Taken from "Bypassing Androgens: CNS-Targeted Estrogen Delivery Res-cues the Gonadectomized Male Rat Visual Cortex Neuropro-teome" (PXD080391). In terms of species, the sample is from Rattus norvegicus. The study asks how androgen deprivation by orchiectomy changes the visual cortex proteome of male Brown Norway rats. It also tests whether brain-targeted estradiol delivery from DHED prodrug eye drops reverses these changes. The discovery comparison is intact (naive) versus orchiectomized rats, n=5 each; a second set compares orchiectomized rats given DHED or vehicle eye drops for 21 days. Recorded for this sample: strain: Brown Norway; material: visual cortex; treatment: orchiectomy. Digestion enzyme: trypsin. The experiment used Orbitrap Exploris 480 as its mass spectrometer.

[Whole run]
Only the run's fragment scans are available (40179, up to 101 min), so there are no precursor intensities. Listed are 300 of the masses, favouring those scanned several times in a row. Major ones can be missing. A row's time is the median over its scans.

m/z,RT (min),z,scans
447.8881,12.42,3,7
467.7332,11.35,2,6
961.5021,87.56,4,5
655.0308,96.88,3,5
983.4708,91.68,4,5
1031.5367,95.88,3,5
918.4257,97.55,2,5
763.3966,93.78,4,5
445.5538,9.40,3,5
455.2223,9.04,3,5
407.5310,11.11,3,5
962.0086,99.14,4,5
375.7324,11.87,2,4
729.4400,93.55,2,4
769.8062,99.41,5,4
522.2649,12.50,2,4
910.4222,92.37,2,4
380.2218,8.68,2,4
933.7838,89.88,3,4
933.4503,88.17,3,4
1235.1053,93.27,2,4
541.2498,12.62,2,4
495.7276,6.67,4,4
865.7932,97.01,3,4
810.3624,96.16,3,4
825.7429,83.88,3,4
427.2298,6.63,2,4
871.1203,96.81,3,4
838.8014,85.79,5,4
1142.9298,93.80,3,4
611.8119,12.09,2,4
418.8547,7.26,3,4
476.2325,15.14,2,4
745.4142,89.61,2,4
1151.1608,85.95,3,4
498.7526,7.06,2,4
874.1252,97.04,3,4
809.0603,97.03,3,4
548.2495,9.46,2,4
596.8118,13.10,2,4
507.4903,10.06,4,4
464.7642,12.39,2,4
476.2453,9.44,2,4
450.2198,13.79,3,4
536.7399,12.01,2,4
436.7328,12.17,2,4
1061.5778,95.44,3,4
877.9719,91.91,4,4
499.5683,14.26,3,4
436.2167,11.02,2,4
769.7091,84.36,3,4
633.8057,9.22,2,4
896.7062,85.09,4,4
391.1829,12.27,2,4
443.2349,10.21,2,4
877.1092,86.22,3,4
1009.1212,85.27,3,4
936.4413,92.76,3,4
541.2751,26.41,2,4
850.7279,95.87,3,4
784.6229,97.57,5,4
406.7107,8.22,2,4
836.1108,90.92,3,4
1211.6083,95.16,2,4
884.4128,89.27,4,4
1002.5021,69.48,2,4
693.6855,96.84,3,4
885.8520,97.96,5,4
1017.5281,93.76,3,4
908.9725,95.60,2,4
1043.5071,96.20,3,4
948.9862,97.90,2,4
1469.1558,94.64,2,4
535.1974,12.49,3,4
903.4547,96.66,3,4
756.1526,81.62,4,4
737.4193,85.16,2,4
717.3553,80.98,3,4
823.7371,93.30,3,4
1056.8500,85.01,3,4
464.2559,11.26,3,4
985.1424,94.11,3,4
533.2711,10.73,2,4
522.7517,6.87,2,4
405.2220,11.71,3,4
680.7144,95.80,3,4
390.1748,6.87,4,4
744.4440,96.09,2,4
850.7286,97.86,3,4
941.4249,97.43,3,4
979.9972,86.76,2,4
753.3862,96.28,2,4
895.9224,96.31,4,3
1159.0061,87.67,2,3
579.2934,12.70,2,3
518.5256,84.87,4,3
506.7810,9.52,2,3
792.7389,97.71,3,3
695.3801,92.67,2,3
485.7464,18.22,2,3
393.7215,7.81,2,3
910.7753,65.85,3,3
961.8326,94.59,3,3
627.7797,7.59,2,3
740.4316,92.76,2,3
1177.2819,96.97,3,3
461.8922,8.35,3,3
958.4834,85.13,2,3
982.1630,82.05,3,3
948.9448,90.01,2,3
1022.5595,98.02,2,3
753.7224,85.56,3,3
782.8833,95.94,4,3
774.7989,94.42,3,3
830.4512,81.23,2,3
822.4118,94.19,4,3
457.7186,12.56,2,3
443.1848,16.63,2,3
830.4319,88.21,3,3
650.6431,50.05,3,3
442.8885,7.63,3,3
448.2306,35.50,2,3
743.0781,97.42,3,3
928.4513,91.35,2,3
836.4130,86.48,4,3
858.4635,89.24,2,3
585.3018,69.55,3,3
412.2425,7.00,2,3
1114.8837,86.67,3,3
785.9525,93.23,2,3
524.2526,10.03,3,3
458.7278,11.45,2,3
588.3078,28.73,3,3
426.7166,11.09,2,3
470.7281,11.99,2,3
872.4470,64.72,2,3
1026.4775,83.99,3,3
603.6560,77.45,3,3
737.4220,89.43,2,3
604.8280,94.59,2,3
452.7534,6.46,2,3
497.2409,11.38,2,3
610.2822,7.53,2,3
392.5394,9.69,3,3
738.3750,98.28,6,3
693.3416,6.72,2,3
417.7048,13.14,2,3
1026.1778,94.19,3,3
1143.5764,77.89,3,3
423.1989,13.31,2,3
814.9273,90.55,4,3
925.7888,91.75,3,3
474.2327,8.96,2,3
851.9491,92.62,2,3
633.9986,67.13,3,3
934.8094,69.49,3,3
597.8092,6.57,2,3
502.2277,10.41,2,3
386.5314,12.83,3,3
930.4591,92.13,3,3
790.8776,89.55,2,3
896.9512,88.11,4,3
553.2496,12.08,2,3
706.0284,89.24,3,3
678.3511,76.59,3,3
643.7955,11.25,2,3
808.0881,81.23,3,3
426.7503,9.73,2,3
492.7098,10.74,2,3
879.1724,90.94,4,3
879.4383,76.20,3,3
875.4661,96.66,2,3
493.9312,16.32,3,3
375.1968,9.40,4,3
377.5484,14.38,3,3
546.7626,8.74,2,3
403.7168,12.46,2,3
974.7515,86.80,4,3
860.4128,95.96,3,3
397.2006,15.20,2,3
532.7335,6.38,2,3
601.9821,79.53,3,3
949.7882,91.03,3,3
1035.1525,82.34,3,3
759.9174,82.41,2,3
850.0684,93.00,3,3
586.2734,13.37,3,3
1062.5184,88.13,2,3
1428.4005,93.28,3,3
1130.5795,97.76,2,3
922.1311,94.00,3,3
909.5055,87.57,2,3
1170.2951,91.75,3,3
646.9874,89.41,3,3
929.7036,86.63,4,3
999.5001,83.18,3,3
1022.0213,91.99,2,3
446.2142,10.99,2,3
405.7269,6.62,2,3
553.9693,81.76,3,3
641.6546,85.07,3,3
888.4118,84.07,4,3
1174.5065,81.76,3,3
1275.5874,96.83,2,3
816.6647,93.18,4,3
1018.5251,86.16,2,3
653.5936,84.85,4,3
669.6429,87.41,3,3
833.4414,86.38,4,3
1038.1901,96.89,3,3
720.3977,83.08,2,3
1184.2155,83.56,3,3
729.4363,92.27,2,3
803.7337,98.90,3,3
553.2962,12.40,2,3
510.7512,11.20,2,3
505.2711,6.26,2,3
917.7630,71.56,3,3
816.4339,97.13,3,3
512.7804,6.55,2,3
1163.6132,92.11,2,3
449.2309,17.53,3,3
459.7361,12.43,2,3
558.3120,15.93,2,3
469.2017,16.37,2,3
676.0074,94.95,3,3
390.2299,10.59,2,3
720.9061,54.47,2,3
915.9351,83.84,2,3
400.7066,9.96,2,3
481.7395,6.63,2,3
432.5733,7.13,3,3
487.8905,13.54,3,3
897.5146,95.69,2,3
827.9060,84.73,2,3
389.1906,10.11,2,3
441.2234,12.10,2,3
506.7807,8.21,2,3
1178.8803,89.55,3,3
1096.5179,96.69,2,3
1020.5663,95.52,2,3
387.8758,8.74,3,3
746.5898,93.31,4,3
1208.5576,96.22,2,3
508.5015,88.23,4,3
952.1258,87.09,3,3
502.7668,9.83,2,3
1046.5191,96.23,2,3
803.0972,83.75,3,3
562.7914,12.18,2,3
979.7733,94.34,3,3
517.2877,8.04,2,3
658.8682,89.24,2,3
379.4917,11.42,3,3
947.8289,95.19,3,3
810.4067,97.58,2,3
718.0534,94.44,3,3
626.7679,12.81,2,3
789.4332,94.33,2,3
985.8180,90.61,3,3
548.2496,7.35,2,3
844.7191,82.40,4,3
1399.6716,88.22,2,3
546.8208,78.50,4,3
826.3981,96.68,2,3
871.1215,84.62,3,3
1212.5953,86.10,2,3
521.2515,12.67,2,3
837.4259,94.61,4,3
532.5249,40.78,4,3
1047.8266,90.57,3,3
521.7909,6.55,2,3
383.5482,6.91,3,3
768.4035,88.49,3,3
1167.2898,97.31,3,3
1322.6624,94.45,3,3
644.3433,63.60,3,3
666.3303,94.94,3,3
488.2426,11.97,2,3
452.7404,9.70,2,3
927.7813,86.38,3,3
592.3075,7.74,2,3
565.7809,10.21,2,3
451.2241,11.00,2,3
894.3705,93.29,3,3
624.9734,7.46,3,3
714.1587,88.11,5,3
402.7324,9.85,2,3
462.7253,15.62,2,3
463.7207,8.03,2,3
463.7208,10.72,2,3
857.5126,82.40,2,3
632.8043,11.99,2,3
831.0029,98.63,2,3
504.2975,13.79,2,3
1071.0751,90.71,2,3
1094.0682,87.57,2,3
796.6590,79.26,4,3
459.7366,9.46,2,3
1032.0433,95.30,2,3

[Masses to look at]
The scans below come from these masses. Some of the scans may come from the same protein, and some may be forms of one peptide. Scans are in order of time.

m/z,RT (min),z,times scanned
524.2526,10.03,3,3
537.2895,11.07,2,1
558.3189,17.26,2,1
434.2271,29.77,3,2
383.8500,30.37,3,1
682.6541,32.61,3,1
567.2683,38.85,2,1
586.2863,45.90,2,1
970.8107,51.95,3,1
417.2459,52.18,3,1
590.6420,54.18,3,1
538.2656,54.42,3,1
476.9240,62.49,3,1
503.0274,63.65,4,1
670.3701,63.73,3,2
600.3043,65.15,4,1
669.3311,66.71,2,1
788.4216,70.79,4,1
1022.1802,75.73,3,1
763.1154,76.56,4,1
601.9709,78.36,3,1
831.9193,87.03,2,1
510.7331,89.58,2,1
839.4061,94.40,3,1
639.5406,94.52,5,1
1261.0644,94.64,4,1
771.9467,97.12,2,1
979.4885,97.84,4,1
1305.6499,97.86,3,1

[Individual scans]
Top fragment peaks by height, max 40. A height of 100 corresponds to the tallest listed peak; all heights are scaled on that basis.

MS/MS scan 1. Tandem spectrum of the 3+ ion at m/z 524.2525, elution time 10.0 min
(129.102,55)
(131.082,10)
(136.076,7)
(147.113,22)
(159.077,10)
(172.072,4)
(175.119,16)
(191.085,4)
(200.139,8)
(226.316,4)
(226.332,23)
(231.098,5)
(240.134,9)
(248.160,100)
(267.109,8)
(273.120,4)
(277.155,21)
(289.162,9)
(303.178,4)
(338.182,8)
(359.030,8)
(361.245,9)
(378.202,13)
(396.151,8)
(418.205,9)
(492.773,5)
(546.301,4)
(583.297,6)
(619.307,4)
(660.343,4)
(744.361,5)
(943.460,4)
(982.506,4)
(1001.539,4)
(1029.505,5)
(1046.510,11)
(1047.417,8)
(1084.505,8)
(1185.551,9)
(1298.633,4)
Proposed peptide: TGNLTEEDKHNNAK [90%]
Protein: Plastin-3 (Pls3, Q63598)
Peak identities: 147.113 [y1]; 583.297 [y5]; 1084.505 [y9]; 1185.551 [y10]; 1298.633 [y11]; 159.077 [b2]; 273.120 [b3]; 129.102 [y1-H2O]; 200.139 [y2-H2O]; 131.082 [a2]

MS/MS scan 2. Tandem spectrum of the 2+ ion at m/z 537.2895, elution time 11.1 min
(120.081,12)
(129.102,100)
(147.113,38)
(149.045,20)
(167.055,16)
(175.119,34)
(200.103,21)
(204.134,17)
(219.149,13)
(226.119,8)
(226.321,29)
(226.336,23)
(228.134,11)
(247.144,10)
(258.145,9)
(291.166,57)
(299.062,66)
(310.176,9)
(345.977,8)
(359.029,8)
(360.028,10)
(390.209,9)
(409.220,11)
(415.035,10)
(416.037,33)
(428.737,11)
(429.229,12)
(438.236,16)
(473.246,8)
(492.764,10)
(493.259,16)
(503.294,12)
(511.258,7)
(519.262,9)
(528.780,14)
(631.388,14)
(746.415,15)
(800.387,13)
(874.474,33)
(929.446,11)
Proposed peptide: AQQDKLNTR [90%]
Peak identities: 175.119 [y1]; 390.209 [y3]; 503.294 [y4]; 631.388 [y5]; 746.415 [y6]; 874.474 [y7]; 200.103 [b2]; 428.737 [y7-H2O 2+]; 429.229 [y7-NH3 2+]; 492.764 [y8-H2O 2+]; 493.259 [y8-NH3 2+]; 528.780 [precursor-NH3 2+]

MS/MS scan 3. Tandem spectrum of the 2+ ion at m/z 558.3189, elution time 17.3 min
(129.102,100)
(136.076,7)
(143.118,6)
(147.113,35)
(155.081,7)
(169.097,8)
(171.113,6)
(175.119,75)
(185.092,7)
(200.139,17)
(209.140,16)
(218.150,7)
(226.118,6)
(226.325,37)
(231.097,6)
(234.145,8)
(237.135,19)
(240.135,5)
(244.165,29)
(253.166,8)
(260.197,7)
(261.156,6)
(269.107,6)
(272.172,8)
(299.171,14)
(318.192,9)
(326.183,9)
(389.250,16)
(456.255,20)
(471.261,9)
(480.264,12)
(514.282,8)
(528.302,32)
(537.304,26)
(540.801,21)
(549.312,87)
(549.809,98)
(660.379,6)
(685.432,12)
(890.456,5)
Proposed peptide: IRADRDTIR [90%]
Protein: Neuronal pentraxin receptor (Nptxr, O35764)
Peak identities: 175.119 [y1]; 389.250 [y3]; 660.379 [y5]; 456.255 [b4]; 471.261 [b8 2+]; 253.166 [b2-NH3]; 549.312 [precursor-H2O 2+]; 549.809 [precursor-NH3 2+]

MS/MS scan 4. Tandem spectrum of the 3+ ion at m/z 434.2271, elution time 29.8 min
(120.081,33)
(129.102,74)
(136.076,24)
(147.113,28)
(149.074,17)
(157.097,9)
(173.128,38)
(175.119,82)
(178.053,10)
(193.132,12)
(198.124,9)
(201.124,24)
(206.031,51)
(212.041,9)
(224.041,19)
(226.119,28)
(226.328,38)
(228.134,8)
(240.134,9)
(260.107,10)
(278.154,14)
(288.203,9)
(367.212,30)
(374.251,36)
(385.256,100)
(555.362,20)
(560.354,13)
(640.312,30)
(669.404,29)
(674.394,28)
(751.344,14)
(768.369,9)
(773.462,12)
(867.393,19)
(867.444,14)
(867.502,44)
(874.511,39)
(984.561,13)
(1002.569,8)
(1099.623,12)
Proposed peptide: MQDEKNGIPIR [99%]
Protein: Regulator of G-protein signaling 7 (Rgs7, P49803)
Peak identities: 175.119 [y1]; 288.203 [y2]; 385.256 [y3]; 193.132 [y3 2+]; 555.362 [y5]; 669.404 [y6]; 260.107 [b2]
Probably mixed in: LSPQTVNSVAKR (3+, m/z 433.92): 201.124 [b2]; 374.251 [y3]; 560.354 [y5]; 674.394 [y6]; 773.462 [y7]; 874.511 [y8]; 1002.569 [y9]; 1099.623 [y10]

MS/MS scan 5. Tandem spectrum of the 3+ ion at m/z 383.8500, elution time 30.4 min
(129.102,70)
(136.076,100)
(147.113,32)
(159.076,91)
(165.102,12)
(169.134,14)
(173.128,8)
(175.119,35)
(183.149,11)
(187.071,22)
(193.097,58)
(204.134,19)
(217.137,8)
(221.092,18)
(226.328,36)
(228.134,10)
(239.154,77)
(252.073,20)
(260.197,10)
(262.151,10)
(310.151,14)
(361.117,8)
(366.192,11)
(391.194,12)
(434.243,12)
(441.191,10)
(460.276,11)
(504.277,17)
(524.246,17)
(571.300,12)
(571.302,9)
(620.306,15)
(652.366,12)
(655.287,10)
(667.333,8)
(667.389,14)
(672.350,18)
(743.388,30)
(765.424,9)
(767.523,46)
Proposed peptide: DAGYATHMVGK [99%]
Protein: Arylsulfatase B (Arsb, P50430)
Peak identities: 147.113 [y1]; 204.134 [y2]; 434.243 [y4]; 571.302 [y5]; 672.350 [y6]; 743.388 [y7]; 187.071 [b2]; 129.102 [y1-H2O]; 159.076 [a2]; 310.151 [int ATH]; 441.191 [int ATHM]; 136.076 [immonium Y]

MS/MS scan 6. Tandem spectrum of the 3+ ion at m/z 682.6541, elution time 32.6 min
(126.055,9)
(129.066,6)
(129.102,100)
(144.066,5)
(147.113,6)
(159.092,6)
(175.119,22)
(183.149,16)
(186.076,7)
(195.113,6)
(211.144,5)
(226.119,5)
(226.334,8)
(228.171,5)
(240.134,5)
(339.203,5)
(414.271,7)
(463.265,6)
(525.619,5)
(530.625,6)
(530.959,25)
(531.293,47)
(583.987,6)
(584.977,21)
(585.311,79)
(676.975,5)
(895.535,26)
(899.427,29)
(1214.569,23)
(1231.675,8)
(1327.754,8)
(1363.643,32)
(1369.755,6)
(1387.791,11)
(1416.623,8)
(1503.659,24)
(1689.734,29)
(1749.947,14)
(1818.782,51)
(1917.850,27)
Proposed peptide: KVEWSSDTVDNEHMGRR [99%]
Protein: E3 ubiquitin-protein ligase PPP1R11 (Ppp1r11, Q6MFY6)
Peak identities: 175.119 [y1]; 899.427 [y7]; 1214.569 [y10]; 1416.623 [y12]; 1503.659 [y13]; 1689.734 [y14]; 1818.782 [y15]; 1917.850 [y16]; 228.171 [b2]; 211.144 [b2-NH3]; 339.203 [b3-H2O]; 676.975 [precursor-NH3 3+]; 159.092 [immonium W]

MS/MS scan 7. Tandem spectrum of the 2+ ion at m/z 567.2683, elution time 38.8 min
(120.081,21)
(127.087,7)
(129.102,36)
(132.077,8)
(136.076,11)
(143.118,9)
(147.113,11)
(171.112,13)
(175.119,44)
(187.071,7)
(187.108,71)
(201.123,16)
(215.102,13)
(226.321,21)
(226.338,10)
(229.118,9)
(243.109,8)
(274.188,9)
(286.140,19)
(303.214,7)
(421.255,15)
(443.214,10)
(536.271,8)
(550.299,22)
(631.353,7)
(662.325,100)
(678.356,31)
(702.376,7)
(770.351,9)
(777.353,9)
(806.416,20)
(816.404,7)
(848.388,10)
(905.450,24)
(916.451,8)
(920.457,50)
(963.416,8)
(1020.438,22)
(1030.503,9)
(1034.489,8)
Proposed peptide: LGDADPNFER [90%]
Protein: Serine/threonine-protein kinase SIK3 (Sik3, M0RD40)
Peak identities: 175.119 [y1]; 662.325 [y5]; 777.353 [y6]; 848.388 [y7]; 963.416 [y8]; 1020.438 [y9]; 171.112 [b2]; 286.140 [b3]; 143.118 [a2]; 120.081 [immonium F]

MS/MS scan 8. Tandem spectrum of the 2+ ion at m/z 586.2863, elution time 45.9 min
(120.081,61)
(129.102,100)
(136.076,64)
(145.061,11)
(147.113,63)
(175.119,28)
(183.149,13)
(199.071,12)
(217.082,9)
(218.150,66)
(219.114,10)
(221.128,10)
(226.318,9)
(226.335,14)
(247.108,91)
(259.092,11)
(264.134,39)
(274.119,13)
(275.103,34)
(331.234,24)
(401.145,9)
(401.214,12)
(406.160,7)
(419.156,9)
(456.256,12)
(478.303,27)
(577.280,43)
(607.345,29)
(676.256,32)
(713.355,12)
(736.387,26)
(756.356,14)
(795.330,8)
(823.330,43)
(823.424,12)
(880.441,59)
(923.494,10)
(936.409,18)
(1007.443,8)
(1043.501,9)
Proposed peptide: QYGSEEFLAK [99%]
Protein: T-complex protein 1 subunit theta (Cct8, D4ACB8)
Peak identities: 147.113 [y1]; 218.150 [y2]; 331.234 [y3]; 478.303 [y4]; 607.345 [y5]; 736.387 [y6]; 823.424 [y7]; 880.441 [y8]; 1043.501 [y9]; 129.102 [y1-H2O]; 274.119 [b2-H2O]; 275.103 [b2-NH3]; 419.156 [b4-NH3]; 676.256 [b6-H2O]; 823.330 [b7-H2O]; 936.409 [b8-H2O]; 1007.443 [b9-H2O]; 264.134 [a2]; 577.280 [precursor-H2O 2+]; 145.061 [int GS]; 199.071 [int SE-H2O]; 217.082 [int SE]; 259.092 [int EE]; 406.160 [int EEF]; 120.081 [immonium F]; 136.076 [immonium Y]

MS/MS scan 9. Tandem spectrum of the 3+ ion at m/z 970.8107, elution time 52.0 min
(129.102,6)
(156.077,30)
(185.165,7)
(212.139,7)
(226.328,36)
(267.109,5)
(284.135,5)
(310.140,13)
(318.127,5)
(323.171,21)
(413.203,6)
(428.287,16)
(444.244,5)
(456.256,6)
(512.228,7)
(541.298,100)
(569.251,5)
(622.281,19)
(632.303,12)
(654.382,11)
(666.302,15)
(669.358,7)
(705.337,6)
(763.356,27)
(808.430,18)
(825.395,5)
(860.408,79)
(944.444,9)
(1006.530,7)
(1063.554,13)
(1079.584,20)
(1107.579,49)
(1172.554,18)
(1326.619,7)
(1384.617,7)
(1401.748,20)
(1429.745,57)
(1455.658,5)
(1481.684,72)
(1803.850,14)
Proposed peptide: RPTTPGPTPTTPPQPPDPSQPPPGPMQH [99%]
Protein: E3 ubiquitin-protein ligase PPP1R11 (Ppp1r11, Q6MFY6)
Peak identities: 156.077 [y1]; 284.135 [y2]; 512.228 [y4]; 569.251 [y5]; 666.302 [y6]; 763.356 [y7]; 860.408 [y8]; 1172.554 [y11]; 1481.684 [y14]; 1803.850 [y17]; 456.256 [b4]; 808.430 [b8]; 1006.530 [b10]; 1107.579 [b11]; 1429.745 [b14]; 267.109 [y2-NH3]; 944.444 [y18-NH3 2+]; 444.244 [b9-H2O 2+]; 1079.584 [a11]; 1401.748 [a14]; 310.140 [int PPD]; 323.171 [int PPQ]; 622.281 [int PPDPSQ]; 632.303 [int PPQPPD]

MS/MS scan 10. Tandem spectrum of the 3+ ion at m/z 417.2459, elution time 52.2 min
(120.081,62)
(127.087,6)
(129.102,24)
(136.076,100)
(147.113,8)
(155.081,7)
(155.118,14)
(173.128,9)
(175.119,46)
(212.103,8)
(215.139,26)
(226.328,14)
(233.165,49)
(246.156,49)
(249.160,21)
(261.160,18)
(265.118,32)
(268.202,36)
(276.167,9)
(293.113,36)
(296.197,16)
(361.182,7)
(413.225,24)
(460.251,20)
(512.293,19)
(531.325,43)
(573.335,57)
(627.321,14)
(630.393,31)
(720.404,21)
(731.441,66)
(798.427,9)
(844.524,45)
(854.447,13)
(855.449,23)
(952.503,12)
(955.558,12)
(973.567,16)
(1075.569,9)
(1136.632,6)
Proposed peptide: IYELTVLKDR [90%]
Protein: CUGBP Elav-like family member 4 (Celf4, A0A8I5ZKE7)
Peak identities: 175.119 [y1]; 531.325 [y4]; 630.393 [y5]; 731.441 [y6]; 844.524 [y7]; 973.567 [y8]; 1136.632 [y9]; 955.558 [y8-H2O]; 249.160 [a2]; 136.076 [immonium Y]

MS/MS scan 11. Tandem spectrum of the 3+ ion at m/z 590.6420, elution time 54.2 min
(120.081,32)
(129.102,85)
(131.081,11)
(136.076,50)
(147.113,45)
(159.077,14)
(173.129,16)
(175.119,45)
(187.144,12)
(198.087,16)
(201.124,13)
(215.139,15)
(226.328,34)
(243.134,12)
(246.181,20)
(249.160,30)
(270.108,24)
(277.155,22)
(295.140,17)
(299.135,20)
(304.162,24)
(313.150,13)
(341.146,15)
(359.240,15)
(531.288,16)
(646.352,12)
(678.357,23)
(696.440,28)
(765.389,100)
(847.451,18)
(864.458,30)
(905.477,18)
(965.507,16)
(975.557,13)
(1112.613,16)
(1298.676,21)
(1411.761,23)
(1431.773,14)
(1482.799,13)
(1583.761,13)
Proposed peptide: EGTALDAHKELEMVVK [99%]
Protein: Ephexin-1 (Ngef, Q5BKC9)
Peak identities: 147.113 [y1]; 246.181 [y2]; 173.129 [y3 2+]; 847.451 [y7]; 975.557 [y8]; 1112.613 [y9]; 1298.676 [y11]; 1411.761 [y12]; 1482.799 [y13]; 129.102 [y1-H2O]; 270.108 [b3-H2O]; 341.146 [b4-H2O]; 159.077 [a2]

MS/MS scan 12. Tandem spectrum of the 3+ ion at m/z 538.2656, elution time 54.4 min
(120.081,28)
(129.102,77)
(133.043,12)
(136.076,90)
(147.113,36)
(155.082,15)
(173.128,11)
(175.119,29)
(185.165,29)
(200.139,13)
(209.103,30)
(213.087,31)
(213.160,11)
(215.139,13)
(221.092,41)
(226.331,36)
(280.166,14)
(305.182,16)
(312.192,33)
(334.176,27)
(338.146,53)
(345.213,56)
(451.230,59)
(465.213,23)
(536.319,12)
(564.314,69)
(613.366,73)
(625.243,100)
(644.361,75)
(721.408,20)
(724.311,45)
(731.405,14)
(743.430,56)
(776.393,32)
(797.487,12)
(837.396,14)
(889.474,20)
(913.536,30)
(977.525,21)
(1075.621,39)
Proposed peptide: AHEILPDLVC(+57.02)C(+57.02)SAK [99%]
Protein: T-complex protein 1 subunit theta (Cct8, D4ACB8)
Peak identities: 147.113 [y1]; 305.182 [y3]; 465.213 [y4]; 625.243 [y5]; 724.311 [y6]; 837.396 [y7]; 209.103 [b2]; 338.146 [b3]; 451.230 [b4]; 564.314 [b5]; 776.393 [b7]; 889.474 [b8]; 129.102 [y1-H2O]; 200.139 [y2-H2O]; 536.319 [a5]; 133.043 [immonium C(cam)]
Probably mixed in: YGLVGLEPTK (2+, m/z 538.80): 221.092 [b2]; 334.176 [b3]; 345.213 [y3]; 644.361 [y6]; 743.430 [y7]; 913.536 [y9]

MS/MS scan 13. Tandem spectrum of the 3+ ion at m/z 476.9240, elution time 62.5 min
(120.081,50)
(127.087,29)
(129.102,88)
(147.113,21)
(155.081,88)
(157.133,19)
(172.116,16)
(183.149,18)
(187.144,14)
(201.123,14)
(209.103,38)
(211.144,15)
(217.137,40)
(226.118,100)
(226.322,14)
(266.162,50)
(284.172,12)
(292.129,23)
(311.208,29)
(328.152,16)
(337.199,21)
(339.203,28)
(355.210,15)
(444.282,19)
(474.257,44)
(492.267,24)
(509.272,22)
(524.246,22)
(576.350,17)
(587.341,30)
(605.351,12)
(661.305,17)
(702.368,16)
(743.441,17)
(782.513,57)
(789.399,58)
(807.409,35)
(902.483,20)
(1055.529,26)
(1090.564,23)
Proposed peptide: QPLSVSDRHVYK [55%]
Protein: Zinc finger homeobox 4 (Zfhx4, A0ABK0LG51), if the peptide is right
Peak identities: 147.113 [y1]; 1090.564 [y9]; 226.118 [b2]; 339.203 [b3]; 129.102 [y1-H2O]; 311.208 [a3]

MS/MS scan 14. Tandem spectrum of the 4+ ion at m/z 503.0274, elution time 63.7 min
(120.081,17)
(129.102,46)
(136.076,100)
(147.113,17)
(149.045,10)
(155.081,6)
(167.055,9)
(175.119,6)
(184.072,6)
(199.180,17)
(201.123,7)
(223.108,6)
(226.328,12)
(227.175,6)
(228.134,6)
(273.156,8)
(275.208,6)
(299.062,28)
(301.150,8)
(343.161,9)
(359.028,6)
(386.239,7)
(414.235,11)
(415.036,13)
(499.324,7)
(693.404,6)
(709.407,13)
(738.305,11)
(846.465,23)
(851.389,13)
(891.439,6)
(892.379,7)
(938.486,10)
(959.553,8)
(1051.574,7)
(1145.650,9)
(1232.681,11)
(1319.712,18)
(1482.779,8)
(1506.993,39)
Proposed peptide: ILGSGVYSSSVLHGMVFKK [99%]
Protein: T-complex protein 1 subunit theta (Cct8, D4ACB8)
Peak identities: 147.113 [y1]; 275.208 [y2]; 709.407 [y6]; 846.465 [y7]; 959.553 [y8]; 1145.650 [y10]; 1232.681 [y11]; 1319.712 [y12]; 1482.779 [y13]; 227.175 [b2]; 129.102 [y1-H2O]; 199.180 [a2]; 301.150 [int GSGV]; 120.081 [immonium F]; 136.076 [immonium Y]

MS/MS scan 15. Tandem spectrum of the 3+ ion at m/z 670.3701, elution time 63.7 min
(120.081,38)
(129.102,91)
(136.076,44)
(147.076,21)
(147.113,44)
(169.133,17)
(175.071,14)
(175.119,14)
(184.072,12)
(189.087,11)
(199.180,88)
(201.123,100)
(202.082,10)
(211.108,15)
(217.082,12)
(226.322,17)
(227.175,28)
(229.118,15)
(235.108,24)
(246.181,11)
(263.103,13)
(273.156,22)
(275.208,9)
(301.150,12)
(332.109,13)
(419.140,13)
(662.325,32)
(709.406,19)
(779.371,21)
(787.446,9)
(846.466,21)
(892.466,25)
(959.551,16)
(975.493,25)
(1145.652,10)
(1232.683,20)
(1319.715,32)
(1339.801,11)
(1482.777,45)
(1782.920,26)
Same neutral mass as scan 14, in a different charge state and at about the same time. Recurring here: that scan's y2, y6, y7, y8, y10, y11, y12 and y13.
Proposed peptide: ILGSGVYSSSVLHGMVFKK [99%]
Protein: T-complex protein 1 subunit theta (Cct8, D4ACB8)
Peak identities: 147.113 [y1]; 275.208 [y2]; 709.406 [y6]; 846.466 [y7]; 959.551 [y8]; 1145.652 [y10]; 1232.683 [y11]; 1319.715 [y12]; 1482.777 [y13]; 1782.920 [y17]; 227.175 [b2]; 129.102 [y1-H2O]; 199.180 [a2]; 147.076 [int SS-CO]; 175.071 [int SS]; 184.072 [int GSG-H2O]; 202.082 [int GSG]; 301.150 [int GSGV]; 120.081 [immonium F]; 136.076 [immonium Y]

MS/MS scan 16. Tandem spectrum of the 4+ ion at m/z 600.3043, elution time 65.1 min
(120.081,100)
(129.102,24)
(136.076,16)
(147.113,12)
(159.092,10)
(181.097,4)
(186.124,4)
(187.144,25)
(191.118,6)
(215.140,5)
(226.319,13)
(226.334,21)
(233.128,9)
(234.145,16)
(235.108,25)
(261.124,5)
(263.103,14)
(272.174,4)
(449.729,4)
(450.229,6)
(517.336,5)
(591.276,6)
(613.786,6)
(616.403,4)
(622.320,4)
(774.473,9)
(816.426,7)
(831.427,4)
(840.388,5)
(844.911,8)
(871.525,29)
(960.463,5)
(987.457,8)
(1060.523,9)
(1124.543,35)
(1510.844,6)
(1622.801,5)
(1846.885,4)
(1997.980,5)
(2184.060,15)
Proposed peptide: TLWLFDINRDPEERHDVSR [90%]
Protein: Arylsulfatase B (Arsb, P50430)
Peak identities: 449.729 [y7 2+]; 1124.543 [y9]; 1622.801 [y13]; 1997.980 [y16]; 2184.060 [y17]; 215.140 [b2]; 1060.523 [b17-NH3 2+]; 187.144 [a2]; 120.081 [immonium F]; 159.092 [immonium W]
Probably mixed in: FDPYEHEALFHTPVEGKEPGTVALVSK (5+, m/z 600.31): 147.113 [y1]; 234.145 [y2]; 263.103 [b2]; 517.336 [y5]; 616.403 [y6]; 774.473 [y8]; 871.525 [y9]; 1510.844 [y15]

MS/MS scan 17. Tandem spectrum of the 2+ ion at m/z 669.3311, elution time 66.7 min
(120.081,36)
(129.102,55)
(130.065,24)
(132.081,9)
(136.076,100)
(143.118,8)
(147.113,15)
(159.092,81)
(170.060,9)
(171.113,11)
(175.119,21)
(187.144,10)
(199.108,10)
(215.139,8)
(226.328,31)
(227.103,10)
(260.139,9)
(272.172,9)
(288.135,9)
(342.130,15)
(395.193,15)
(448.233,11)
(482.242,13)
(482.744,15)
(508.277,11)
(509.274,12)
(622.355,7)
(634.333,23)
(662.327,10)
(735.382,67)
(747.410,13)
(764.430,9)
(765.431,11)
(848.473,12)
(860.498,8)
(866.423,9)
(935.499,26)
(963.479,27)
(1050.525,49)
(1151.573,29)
Proposed peptide: WTDSITSVIC(+57.02)R [99%]
Protein: Sushi domain containing 2 (Susd2, A0A0G2K0Q8)
Peak identities: 175.119 [y1]; 448.233 [y3]; 634.333 [y5]; 735.382 [y6]; 848.473 [y7]; 935.499 [y8]; 1050.525 [y9]; 1151.573 [y10]; 288.135 [b2]; 260.139 [a2]; 159.092 [immonium W]
Probably mixed in: QLKPPAELYPEDINTFK (3+, m/z 668.36): 147.113 [y1]; 509.274 [y4]; 622.355 [y5]; 764.430 [b7]; 866.423 [y7]; 963.479 [y8]

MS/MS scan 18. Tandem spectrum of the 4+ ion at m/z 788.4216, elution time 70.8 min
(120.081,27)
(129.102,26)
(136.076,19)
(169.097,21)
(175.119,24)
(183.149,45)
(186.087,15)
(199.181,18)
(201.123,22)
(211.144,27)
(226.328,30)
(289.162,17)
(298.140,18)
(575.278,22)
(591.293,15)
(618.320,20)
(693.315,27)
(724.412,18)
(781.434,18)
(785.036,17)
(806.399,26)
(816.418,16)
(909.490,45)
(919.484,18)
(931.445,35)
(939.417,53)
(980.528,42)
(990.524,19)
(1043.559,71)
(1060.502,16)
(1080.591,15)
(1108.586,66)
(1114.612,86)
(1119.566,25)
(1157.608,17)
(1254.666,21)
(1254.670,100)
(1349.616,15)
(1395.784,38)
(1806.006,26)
Proposed peptide: GSGDNLAAWHPIKPHGILILGQEQDTLGGR [60%]
Protein: a variant or close relative of Neuronal pentraxin receptor (Nptxr, O35764), if the peptide is right
Peak identities: 175.119 [y1]; 289.162 [y3]; 618.320 [y6]; 1060.502 [y10]; 980.528 [b19-H2O 2+]
Probably mixed in: VGRPSNIGQAQPIIDQLAEEAR (3+, m/z 788.09): 575.278 [y5]; 724.412 [b7]; 781.434 [b8]; 816.418 [y7]; 909.490 [b9]; 931.445 [y8]; 1108.586 [b11]; 1254.670 [y11]

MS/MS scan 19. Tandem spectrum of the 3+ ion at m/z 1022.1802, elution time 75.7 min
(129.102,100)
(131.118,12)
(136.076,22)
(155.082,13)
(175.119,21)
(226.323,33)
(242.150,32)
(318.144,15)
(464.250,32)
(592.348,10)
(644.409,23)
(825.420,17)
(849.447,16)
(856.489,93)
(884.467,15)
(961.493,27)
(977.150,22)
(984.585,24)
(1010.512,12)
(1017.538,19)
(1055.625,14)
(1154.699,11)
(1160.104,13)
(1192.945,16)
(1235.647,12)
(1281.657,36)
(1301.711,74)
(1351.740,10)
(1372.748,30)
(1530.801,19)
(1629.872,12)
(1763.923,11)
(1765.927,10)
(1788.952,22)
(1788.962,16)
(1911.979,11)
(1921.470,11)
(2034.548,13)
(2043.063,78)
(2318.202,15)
Proposed peptide: IQAGNMLGTAC(+57.02)GTPGYVAPELLEQKPYGK picked at isotope +1 [85%]
Protein: Calcium/calmodulin-dependent protein kinase type 1B (Pnck, A6KRX1)
Peak identities: 464.250 [y4]; 592.348 [y5]; 849.447 [y7]; 1301.711 [y11]; 1372.748 [y12]; 1788.952 [y16]; 242.150 [b2]; 129.102 [y1-H2O]; 318.144 [int PGY]; 136.076 [immonium Y]

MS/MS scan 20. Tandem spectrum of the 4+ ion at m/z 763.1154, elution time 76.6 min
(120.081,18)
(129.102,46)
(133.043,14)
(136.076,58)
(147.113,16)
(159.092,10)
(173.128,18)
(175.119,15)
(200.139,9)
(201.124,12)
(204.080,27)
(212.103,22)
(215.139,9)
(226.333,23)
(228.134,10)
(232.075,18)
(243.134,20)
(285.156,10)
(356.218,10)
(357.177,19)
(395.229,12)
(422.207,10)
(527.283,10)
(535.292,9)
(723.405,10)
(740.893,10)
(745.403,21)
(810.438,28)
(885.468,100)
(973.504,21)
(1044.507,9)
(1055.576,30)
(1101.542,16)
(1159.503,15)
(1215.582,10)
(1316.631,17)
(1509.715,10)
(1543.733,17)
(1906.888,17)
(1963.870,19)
Proposed peptide: C(+57.02)ALDLRDGEEPAKEYTDIYSTNIFTK [90%]
Protein: Arylsulfatase B (Arsb, P50430)
Peak identities: 147.113 [y1]; 395.229 [y3]; 723.405 [y6]; 810.438 [y7]; 973.504 [y8]; 232.075 [b2]; 1159.503 [b10]; 1963.870 [b17]; 129.102 [y1-H2O]; 133.043 [a1]; 204.080 [a2]; 120.081 [immonium F]; 136.076 [immonium Y]
Probably mixed in: LENLGIPEEELLR (2+, m/z 762.92): 175.119 [y1]; 243.134 [b2]; 357.177 [b3]; 527.283 [b5]; 885.468 [y7]; 1055.576 [y9]

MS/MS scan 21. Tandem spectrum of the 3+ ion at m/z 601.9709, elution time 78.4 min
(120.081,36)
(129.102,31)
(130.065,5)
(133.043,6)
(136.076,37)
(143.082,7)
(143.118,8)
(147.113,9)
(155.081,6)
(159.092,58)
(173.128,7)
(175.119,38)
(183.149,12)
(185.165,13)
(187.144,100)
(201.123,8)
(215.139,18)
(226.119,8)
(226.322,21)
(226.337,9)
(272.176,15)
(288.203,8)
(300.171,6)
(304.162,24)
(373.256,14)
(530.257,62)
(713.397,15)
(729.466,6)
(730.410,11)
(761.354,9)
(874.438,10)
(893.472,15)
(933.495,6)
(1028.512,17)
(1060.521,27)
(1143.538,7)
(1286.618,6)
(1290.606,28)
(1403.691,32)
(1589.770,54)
Relative to scan 16, the neutral mass is about 594.30 Da lighter. Recurring here: that scan's b2. Moved by the same mass: scan 16's y9 to 530.257 (y4 here), y13 to 1028.512 (y8 here), y16 to 1403.691 (y11 here), y17 to 1589.770 (y12 here).
Proposed peptide: TLWLFDINRDPEER [99%]
Protein: Arylsulfatase B (Arsb, P50430)
Peak identities: 175.119 [y1]; 304.162 [y2]; 530.257 [y4]; 1028.512 [y8]; 1143.538 [y9]; 1290.606 [y10]; 1403.691 [y11]; 1589.770 [y12]; 215.139 [b2]; 187.144 [a2]; 272.176 [int LW-CO]; 300.171 [int LW]; 120.081 [immonium F]; 159.092 [immonium W]

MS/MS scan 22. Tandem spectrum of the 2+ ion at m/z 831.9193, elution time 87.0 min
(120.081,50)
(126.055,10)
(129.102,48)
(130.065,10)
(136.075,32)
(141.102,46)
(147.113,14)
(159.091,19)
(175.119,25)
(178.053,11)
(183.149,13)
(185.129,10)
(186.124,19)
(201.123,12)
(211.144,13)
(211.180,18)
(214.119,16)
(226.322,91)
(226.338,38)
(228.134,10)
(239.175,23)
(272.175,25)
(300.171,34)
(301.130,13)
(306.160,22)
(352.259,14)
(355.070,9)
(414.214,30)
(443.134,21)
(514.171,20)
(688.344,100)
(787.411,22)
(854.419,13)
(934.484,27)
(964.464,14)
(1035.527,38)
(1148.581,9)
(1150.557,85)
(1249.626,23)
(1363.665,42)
Proposed peptide: LWNVDTFVPVGEMR [99%]
Protein: Kinesin-like protein KIF21A (Kif21a, D3ZCG2)
Peak identities: 175.119 [y1]; 306.160 [y2]; 688.344 [y6]; 787.411 [y7]; 934.484 [y8]; 1035.527 [y9]; 1150.557 [y10]; 1249.626 [y11]; 1363.665 [y12]; 300.171 [b2]; 414.214 [b3]; 272.175 [a2]; 186.124 [int NV-CO]; 214.119 [int NV]; 301.130 [int WN]; 120.081 [immonium F]; 159.091 [immonium W]

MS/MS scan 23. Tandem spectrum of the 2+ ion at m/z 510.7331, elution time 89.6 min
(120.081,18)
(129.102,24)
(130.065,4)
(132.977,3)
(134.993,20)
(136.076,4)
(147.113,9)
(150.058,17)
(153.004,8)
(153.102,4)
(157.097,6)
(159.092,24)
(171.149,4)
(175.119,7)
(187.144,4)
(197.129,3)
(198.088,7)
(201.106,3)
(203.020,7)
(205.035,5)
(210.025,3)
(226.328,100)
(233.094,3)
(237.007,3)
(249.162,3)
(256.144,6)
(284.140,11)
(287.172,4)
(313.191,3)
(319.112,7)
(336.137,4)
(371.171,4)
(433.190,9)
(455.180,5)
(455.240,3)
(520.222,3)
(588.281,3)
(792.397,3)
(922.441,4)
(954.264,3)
Proposed peptide: GTGVWSPWM [99%]
Protein: Arylsulfatase B (Arsb, P50430)
Peak identities: 150.058 [y1]; 336.137 [y2]; 433.190 [y3]; 520.222 [y4]; 588.281 [b6]; 198.088 [b3-H2O]; 159.092 [immonium W]

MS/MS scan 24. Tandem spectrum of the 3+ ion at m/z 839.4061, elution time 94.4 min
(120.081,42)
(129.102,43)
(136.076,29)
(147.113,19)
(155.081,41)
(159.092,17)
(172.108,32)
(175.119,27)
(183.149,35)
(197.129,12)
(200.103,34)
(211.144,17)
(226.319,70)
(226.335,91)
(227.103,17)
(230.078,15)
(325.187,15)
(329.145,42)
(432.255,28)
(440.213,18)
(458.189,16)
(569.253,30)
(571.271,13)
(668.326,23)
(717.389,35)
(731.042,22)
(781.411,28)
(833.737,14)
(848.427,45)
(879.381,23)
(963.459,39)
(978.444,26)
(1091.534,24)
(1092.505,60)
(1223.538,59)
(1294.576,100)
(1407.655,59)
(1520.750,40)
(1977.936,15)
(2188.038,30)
Proposed peptide: QAEPLNDEVLLAMEDMGLDKER [99%]
Protein: Serine/threonine-protein kinase SIK3 (Sik3, M0RD40)
Peak identities: 175.119 [y1]; 432.255 [y3]; 717.389 [y6]; 848.427 [y7]; 963.459 [y8]; 1092.505 [y9]; 1223.538 [y10]; 1294.576 [y11]; 1407.655 [y12]; 1520.750 [y13]; 1977.936 [y17]; 2188.038 [y19]; 200.103 [b2]; 329.145 [b3]; 879.381 [b8-H2O]; 978.444 [b9-H2O]; 1091.534 [b10-H2O]; 172.108 [a2]; 833.737 [precursor-NH3 3+]; 183.149 [int PL-CO]; 211.144 [int PL]; 227.103 [int EP]; 230.078 [int ND]; 325.187 [int PLN]; 440.213 [int PLND]; 458.189 [int NDEV]; 569.253 [int PLNDE]; 668.326 [int PLNDEV]

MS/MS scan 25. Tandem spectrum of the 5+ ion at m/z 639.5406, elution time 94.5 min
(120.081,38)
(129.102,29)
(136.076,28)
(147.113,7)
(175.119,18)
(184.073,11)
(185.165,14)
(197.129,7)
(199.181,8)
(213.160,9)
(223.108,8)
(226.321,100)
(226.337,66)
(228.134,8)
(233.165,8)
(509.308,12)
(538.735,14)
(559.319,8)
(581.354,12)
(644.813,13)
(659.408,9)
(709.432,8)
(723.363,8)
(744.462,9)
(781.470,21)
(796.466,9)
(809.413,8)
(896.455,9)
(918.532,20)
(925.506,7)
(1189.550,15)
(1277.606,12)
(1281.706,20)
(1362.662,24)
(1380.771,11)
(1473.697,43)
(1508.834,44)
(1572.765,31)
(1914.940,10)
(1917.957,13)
Proposed peptide: GSYTEKDASHLVGQVLGAVSYLHSLGIVHR [90%]
Protein: Calcium/calmodulin-dependent protein kinase type 1B (Pnck, A6KRX1)
Peak identities: 175.119 [y1]; 581.354 [y5]; 781.470 [y7]; 918.532 [y8]; 1281.706 [y11]; 1380.771 [y12]; 1508.834 [y14]; 538.735 [b10 2+]; 1189.550 [b11]; 644.813 [b12 2+]; 1473.697 [b14]; 1572.765 [b15]; 228.134 [int GAV]; 136.076 [immonium Y]

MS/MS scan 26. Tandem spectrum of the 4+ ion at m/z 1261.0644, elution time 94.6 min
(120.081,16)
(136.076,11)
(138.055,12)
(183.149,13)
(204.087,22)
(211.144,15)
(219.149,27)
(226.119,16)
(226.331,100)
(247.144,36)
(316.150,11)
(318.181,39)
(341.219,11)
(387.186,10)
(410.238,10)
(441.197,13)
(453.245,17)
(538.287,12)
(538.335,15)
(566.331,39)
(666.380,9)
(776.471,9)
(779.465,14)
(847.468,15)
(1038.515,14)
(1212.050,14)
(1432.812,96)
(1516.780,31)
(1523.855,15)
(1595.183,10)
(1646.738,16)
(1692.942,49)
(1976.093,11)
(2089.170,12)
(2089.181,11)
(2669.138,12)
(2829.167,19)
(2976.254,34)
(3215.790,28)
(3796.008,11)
Proposed peptide: C(+57.02)TNEEKC(+57.02)IDFLC(+57.02)GNADRDEAAYYQFWYPPWETPRPLVC(+57.02)NR [50%]; else FVAISDLYEPIDDGSESQVFC(+57.02)SC(+57.02)SYDATTHFETTC(+57.02)NDIKDIYK [15%]
More than one sequence is compatible with the scan.
Protein: GLIPR1 like 2 (Glipr1l2, M0R4P4), if the peptide is right
Peak identities (top candidate): 120.081 [immonium F]; 136.076 [immonium Y]
Probably mixed in: LPQAGVPLPPRVPEPSPATALPYPPLEATGLPSVVPR (3+, m/z 1261.04): 211.144 [b2]; 410.238 [b4]; 566.331 [b6]; 776.471 [b8]; 1432.812 [y14]; 1692.942 [y16]; 1976.093 [b20]; 2089.181 [b21]; 3215.790 [y31]

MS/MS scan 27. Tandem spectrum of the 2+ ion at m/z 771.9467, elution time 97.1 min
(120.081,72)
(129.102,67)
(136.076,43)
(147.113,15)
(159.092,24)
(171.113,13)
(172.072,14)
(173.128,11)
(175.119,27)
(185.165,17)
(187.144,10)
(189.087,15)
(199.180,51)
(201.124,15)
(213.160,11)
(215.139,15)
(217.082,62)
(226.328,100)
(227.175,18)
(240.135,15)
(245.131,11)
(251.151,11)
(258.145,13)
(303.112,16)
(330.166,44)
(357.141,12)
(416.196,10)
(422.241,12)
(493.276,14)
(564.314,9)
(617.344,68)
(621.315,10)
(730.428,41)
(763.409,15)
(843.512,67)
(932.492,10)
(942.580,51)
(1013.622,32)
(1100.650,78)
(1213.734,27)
Proposed peptide: SEILSAVLIPLTMR [99%]
Protein: Alpha-ketoglutarate-dependent dioxygenase FTO (Fto, Q2A121)
Peak identities: 175.119 [y1]; 617.344 [y5]; 730.428 [y6]; 843.512 [y7]; 942.580 [y8]; 1013.622 [y9]; 1100.650 [y10]; 1213.734 [y11]; 217.082 [b2]; 330.166 [b3]; 189.087 [a2]; 171.113 [int AV]; 173.128 [int LS-CO]; 185.165 [int VL-CO]; 187.144 [int LT-CO]; 199.180 [int IL-CO]; 201.124 [int LS]; 213.160 [int VL]; 215.139 [int LT]; 227.175 [int IL]; 240.135 [int SAV-H2O]; 258.145 [int SAV]

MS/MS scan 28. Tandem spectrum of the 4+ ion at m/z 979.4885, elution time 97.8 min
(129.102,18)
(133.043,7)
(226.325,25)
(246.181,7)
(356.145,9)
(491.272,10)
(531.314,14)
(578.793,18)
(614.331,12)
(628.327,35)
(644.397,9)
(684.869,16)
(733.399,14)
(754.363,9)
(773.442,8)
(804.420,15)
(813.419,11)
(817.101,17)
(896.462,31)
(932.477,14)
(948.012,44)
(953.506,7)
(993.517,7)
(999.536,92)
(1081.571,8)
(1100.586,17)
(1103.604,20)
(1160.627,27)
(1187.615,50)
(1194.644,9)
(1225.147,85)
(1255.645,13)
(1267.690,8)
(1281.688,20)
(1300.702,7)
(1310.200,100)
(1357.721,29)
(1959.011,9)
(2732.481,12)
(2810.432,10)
Proposed peptide: FLC(+57.02)TPLAAAC(+57.02)PSGAEQGDAAGERAELLLLQSTAEQLR [60%]
Protein: Neuronal pentraxin receptor (Nptxr, O35764), if the peptide is right
Peak identities: 804.420 [y7]; 932.477 [y8]; 999.536 [y18 2+]; 2810.432 [y27]; 133.043 [immonium C(cam)]

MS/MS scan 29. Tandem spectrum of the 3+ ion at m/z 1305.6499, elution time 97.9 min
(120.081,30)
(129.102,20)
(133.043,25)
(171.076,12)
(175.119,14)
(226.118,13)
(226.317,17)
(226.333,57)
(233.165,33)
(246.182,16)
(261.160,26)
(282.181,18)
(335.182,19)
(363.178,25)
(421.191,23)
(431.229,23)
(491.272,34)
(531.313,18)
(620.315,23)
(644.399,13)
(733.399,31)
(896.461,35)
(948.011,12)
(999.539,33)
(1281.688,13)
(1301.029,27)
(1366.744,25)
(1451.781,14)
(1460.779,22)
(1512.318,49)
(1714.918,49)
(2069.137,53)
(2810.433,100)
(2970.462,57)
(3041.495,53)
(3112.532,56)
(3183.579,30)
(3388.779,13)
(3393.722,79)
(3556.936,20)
Proposed peptide: FLC(+57.02)TPLAAAC(+57.02)PSGAEQGDAAGERAELLLLQSTAEQLR [90%]
Protein: Neuronal pentraxin receptor (Nptxr, O35764)
Peak identities: 175.119 [y1]; 2069.137 [y19]; 2810.433 [y27]; 2970.462 [y28]; 3041.495 [y29]; 3112.532 [y30]; 3183.579 [y31]; 3393.722 [y33]; 261.160 [b2]; 421.191 [b3]; 233.165 [a2]; 282.181 [int PLA]; 120.081 [immonium F]; 133.043 [immonium C(cam)]

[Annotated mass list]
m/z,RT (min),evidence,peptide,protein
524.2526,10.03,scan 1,TGNLTEEDKHNNAK,Pls3
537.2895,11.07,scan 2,AQQDKLNTR,-
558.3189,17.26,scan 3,IRADRDTIR,Nptxr
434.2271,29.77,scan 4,MQDEKNGIPIR,Rgs7
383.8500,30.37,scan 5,DAGYATHMVGK,Arsb
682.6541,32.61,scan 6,KVEWSSDTVDNEHMGRR,Ppp1r11
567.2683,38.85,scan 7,LGDADPNFER,Sik3
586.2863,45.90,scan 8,QYGSEEFLAK,Cct8
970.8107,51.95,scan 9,RPTTPGPTPTTPPQPPDPSQPPPGPMQH,Ppp1r11
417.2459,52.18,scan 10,IYELTVLKDR,Celf4
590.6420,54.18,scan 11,EGTALDAHKELEMVVK,Ngef
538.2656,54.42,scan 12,AHEILPDLVC(+57.02)C(+57.02)SAK,Cct8
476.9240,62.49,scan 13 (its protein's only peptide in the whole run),QPLSVSDRHVYK (uncertain),"Zfhx4, if the peptide is right (rests on one peptide)"
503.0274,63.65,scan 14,ILGSGVYSSSVLHGMVFKK,Cct8
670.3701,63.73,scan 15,ILGSGVYSSSVLHGMVFKK,Cct8
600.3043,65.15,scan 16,TLWLFDINRDPEERHDVSR,Arsb
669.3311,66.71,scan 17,WTDSITSVIC(+57.02)R,Susd2
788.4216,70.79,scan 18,GSGDNLAAWHPIKPHGILILGQEQDTLGGR (uncertain),"a variant or close relative of Nptxr, if the peptide is right"
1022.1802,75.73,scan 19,IQAGNMLGTAC(+57.02)GTPGYVAPELLEQKPYGK picked at isotope +1,Pnck
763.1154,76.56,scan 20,C(+57.02)ALDLRDGEEPAKEYTDIYSTNIFTK,Arsb
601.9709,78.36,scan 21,TLWLFDINRDPEER,Arsb
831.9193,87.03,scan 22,LWNVDTFVPVGEMR,Kif21a
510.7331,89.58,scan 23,GTGVWSPWM,Arsb
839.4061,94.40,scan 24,QAEPLNDEVLLAMEDMGLDKER,Sik3
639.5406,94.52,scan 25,GSYTEKDASHLVGQVLGAVSYLHSLGIVHR,Pnck
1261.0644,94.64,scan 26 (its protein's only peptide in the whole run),C(+57.02)TNEEKC(+57.02)IDFLC(+57.02)GNADRDEAAYYQFWYPPWETPRPLVC(+57.02)NR (uncertain),"Glipr1l2, if the peptide is right (rests on one peptide)"
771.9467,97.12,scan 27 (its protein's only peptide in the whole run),SEILSAVLIPLTMR,Fto (rests on one peptide)
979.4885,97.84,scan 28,FLC(+57.02)TPLAAAC(+57.02)PSGAEQGDAAGERAELLLLQSTAEQLR (uncertain),"Nptxr, if the peptide is right"
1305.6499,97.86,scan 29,FLC(+57.02)TPLAAAC(+57.02)PSGAEQGDAAGERAELLLLQSTAEQLR,Nptxr

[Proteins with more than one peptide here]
- Scans 3 and 29: 2 peptides of Neuronal pentraxin receptor (Nptxr, O35764). These scans cover residues 93-129 and 139-147 of its 494 residues. Scans 18 and 28 may belong here too.
- Scans 5, 16, 20, 21 and 23: 5 peptides of Arylsulfatase B (Arsb, P50430). These scans cover residues 130-140, 187-212, 466-484 and 520-528 of its 528 residues.
- Scans 6 and 9: 2 peptides of E3 ubiquitin-protein ligase PPP1R11 (Ppp1r11, Q6MFY6). These scans cover residues 41-57 and 100-127 of its 127 residues.
- Scans 7 and 24: 2 peptides of Serine/threonine-protein kinase SIK3 (Sik3, M0RD40). These scans cover residues 319-328 and 341-362 of its 1369 residues.
- Scans 8, 12, 14 and 15: 3 peptides of T-complex protein 1 subunit theta (Cct8, D4ACB8). These scans cover residues 139-152, 172-181 and 207-225 of its 548 residues.
- Scans 19 and 25: 2 peptides of Calcium/calmodulin-dependent protein kinase type 1B (Pnck, A6KRX1). These scans cover residues 109-138 and 166-194 of its 346 residues.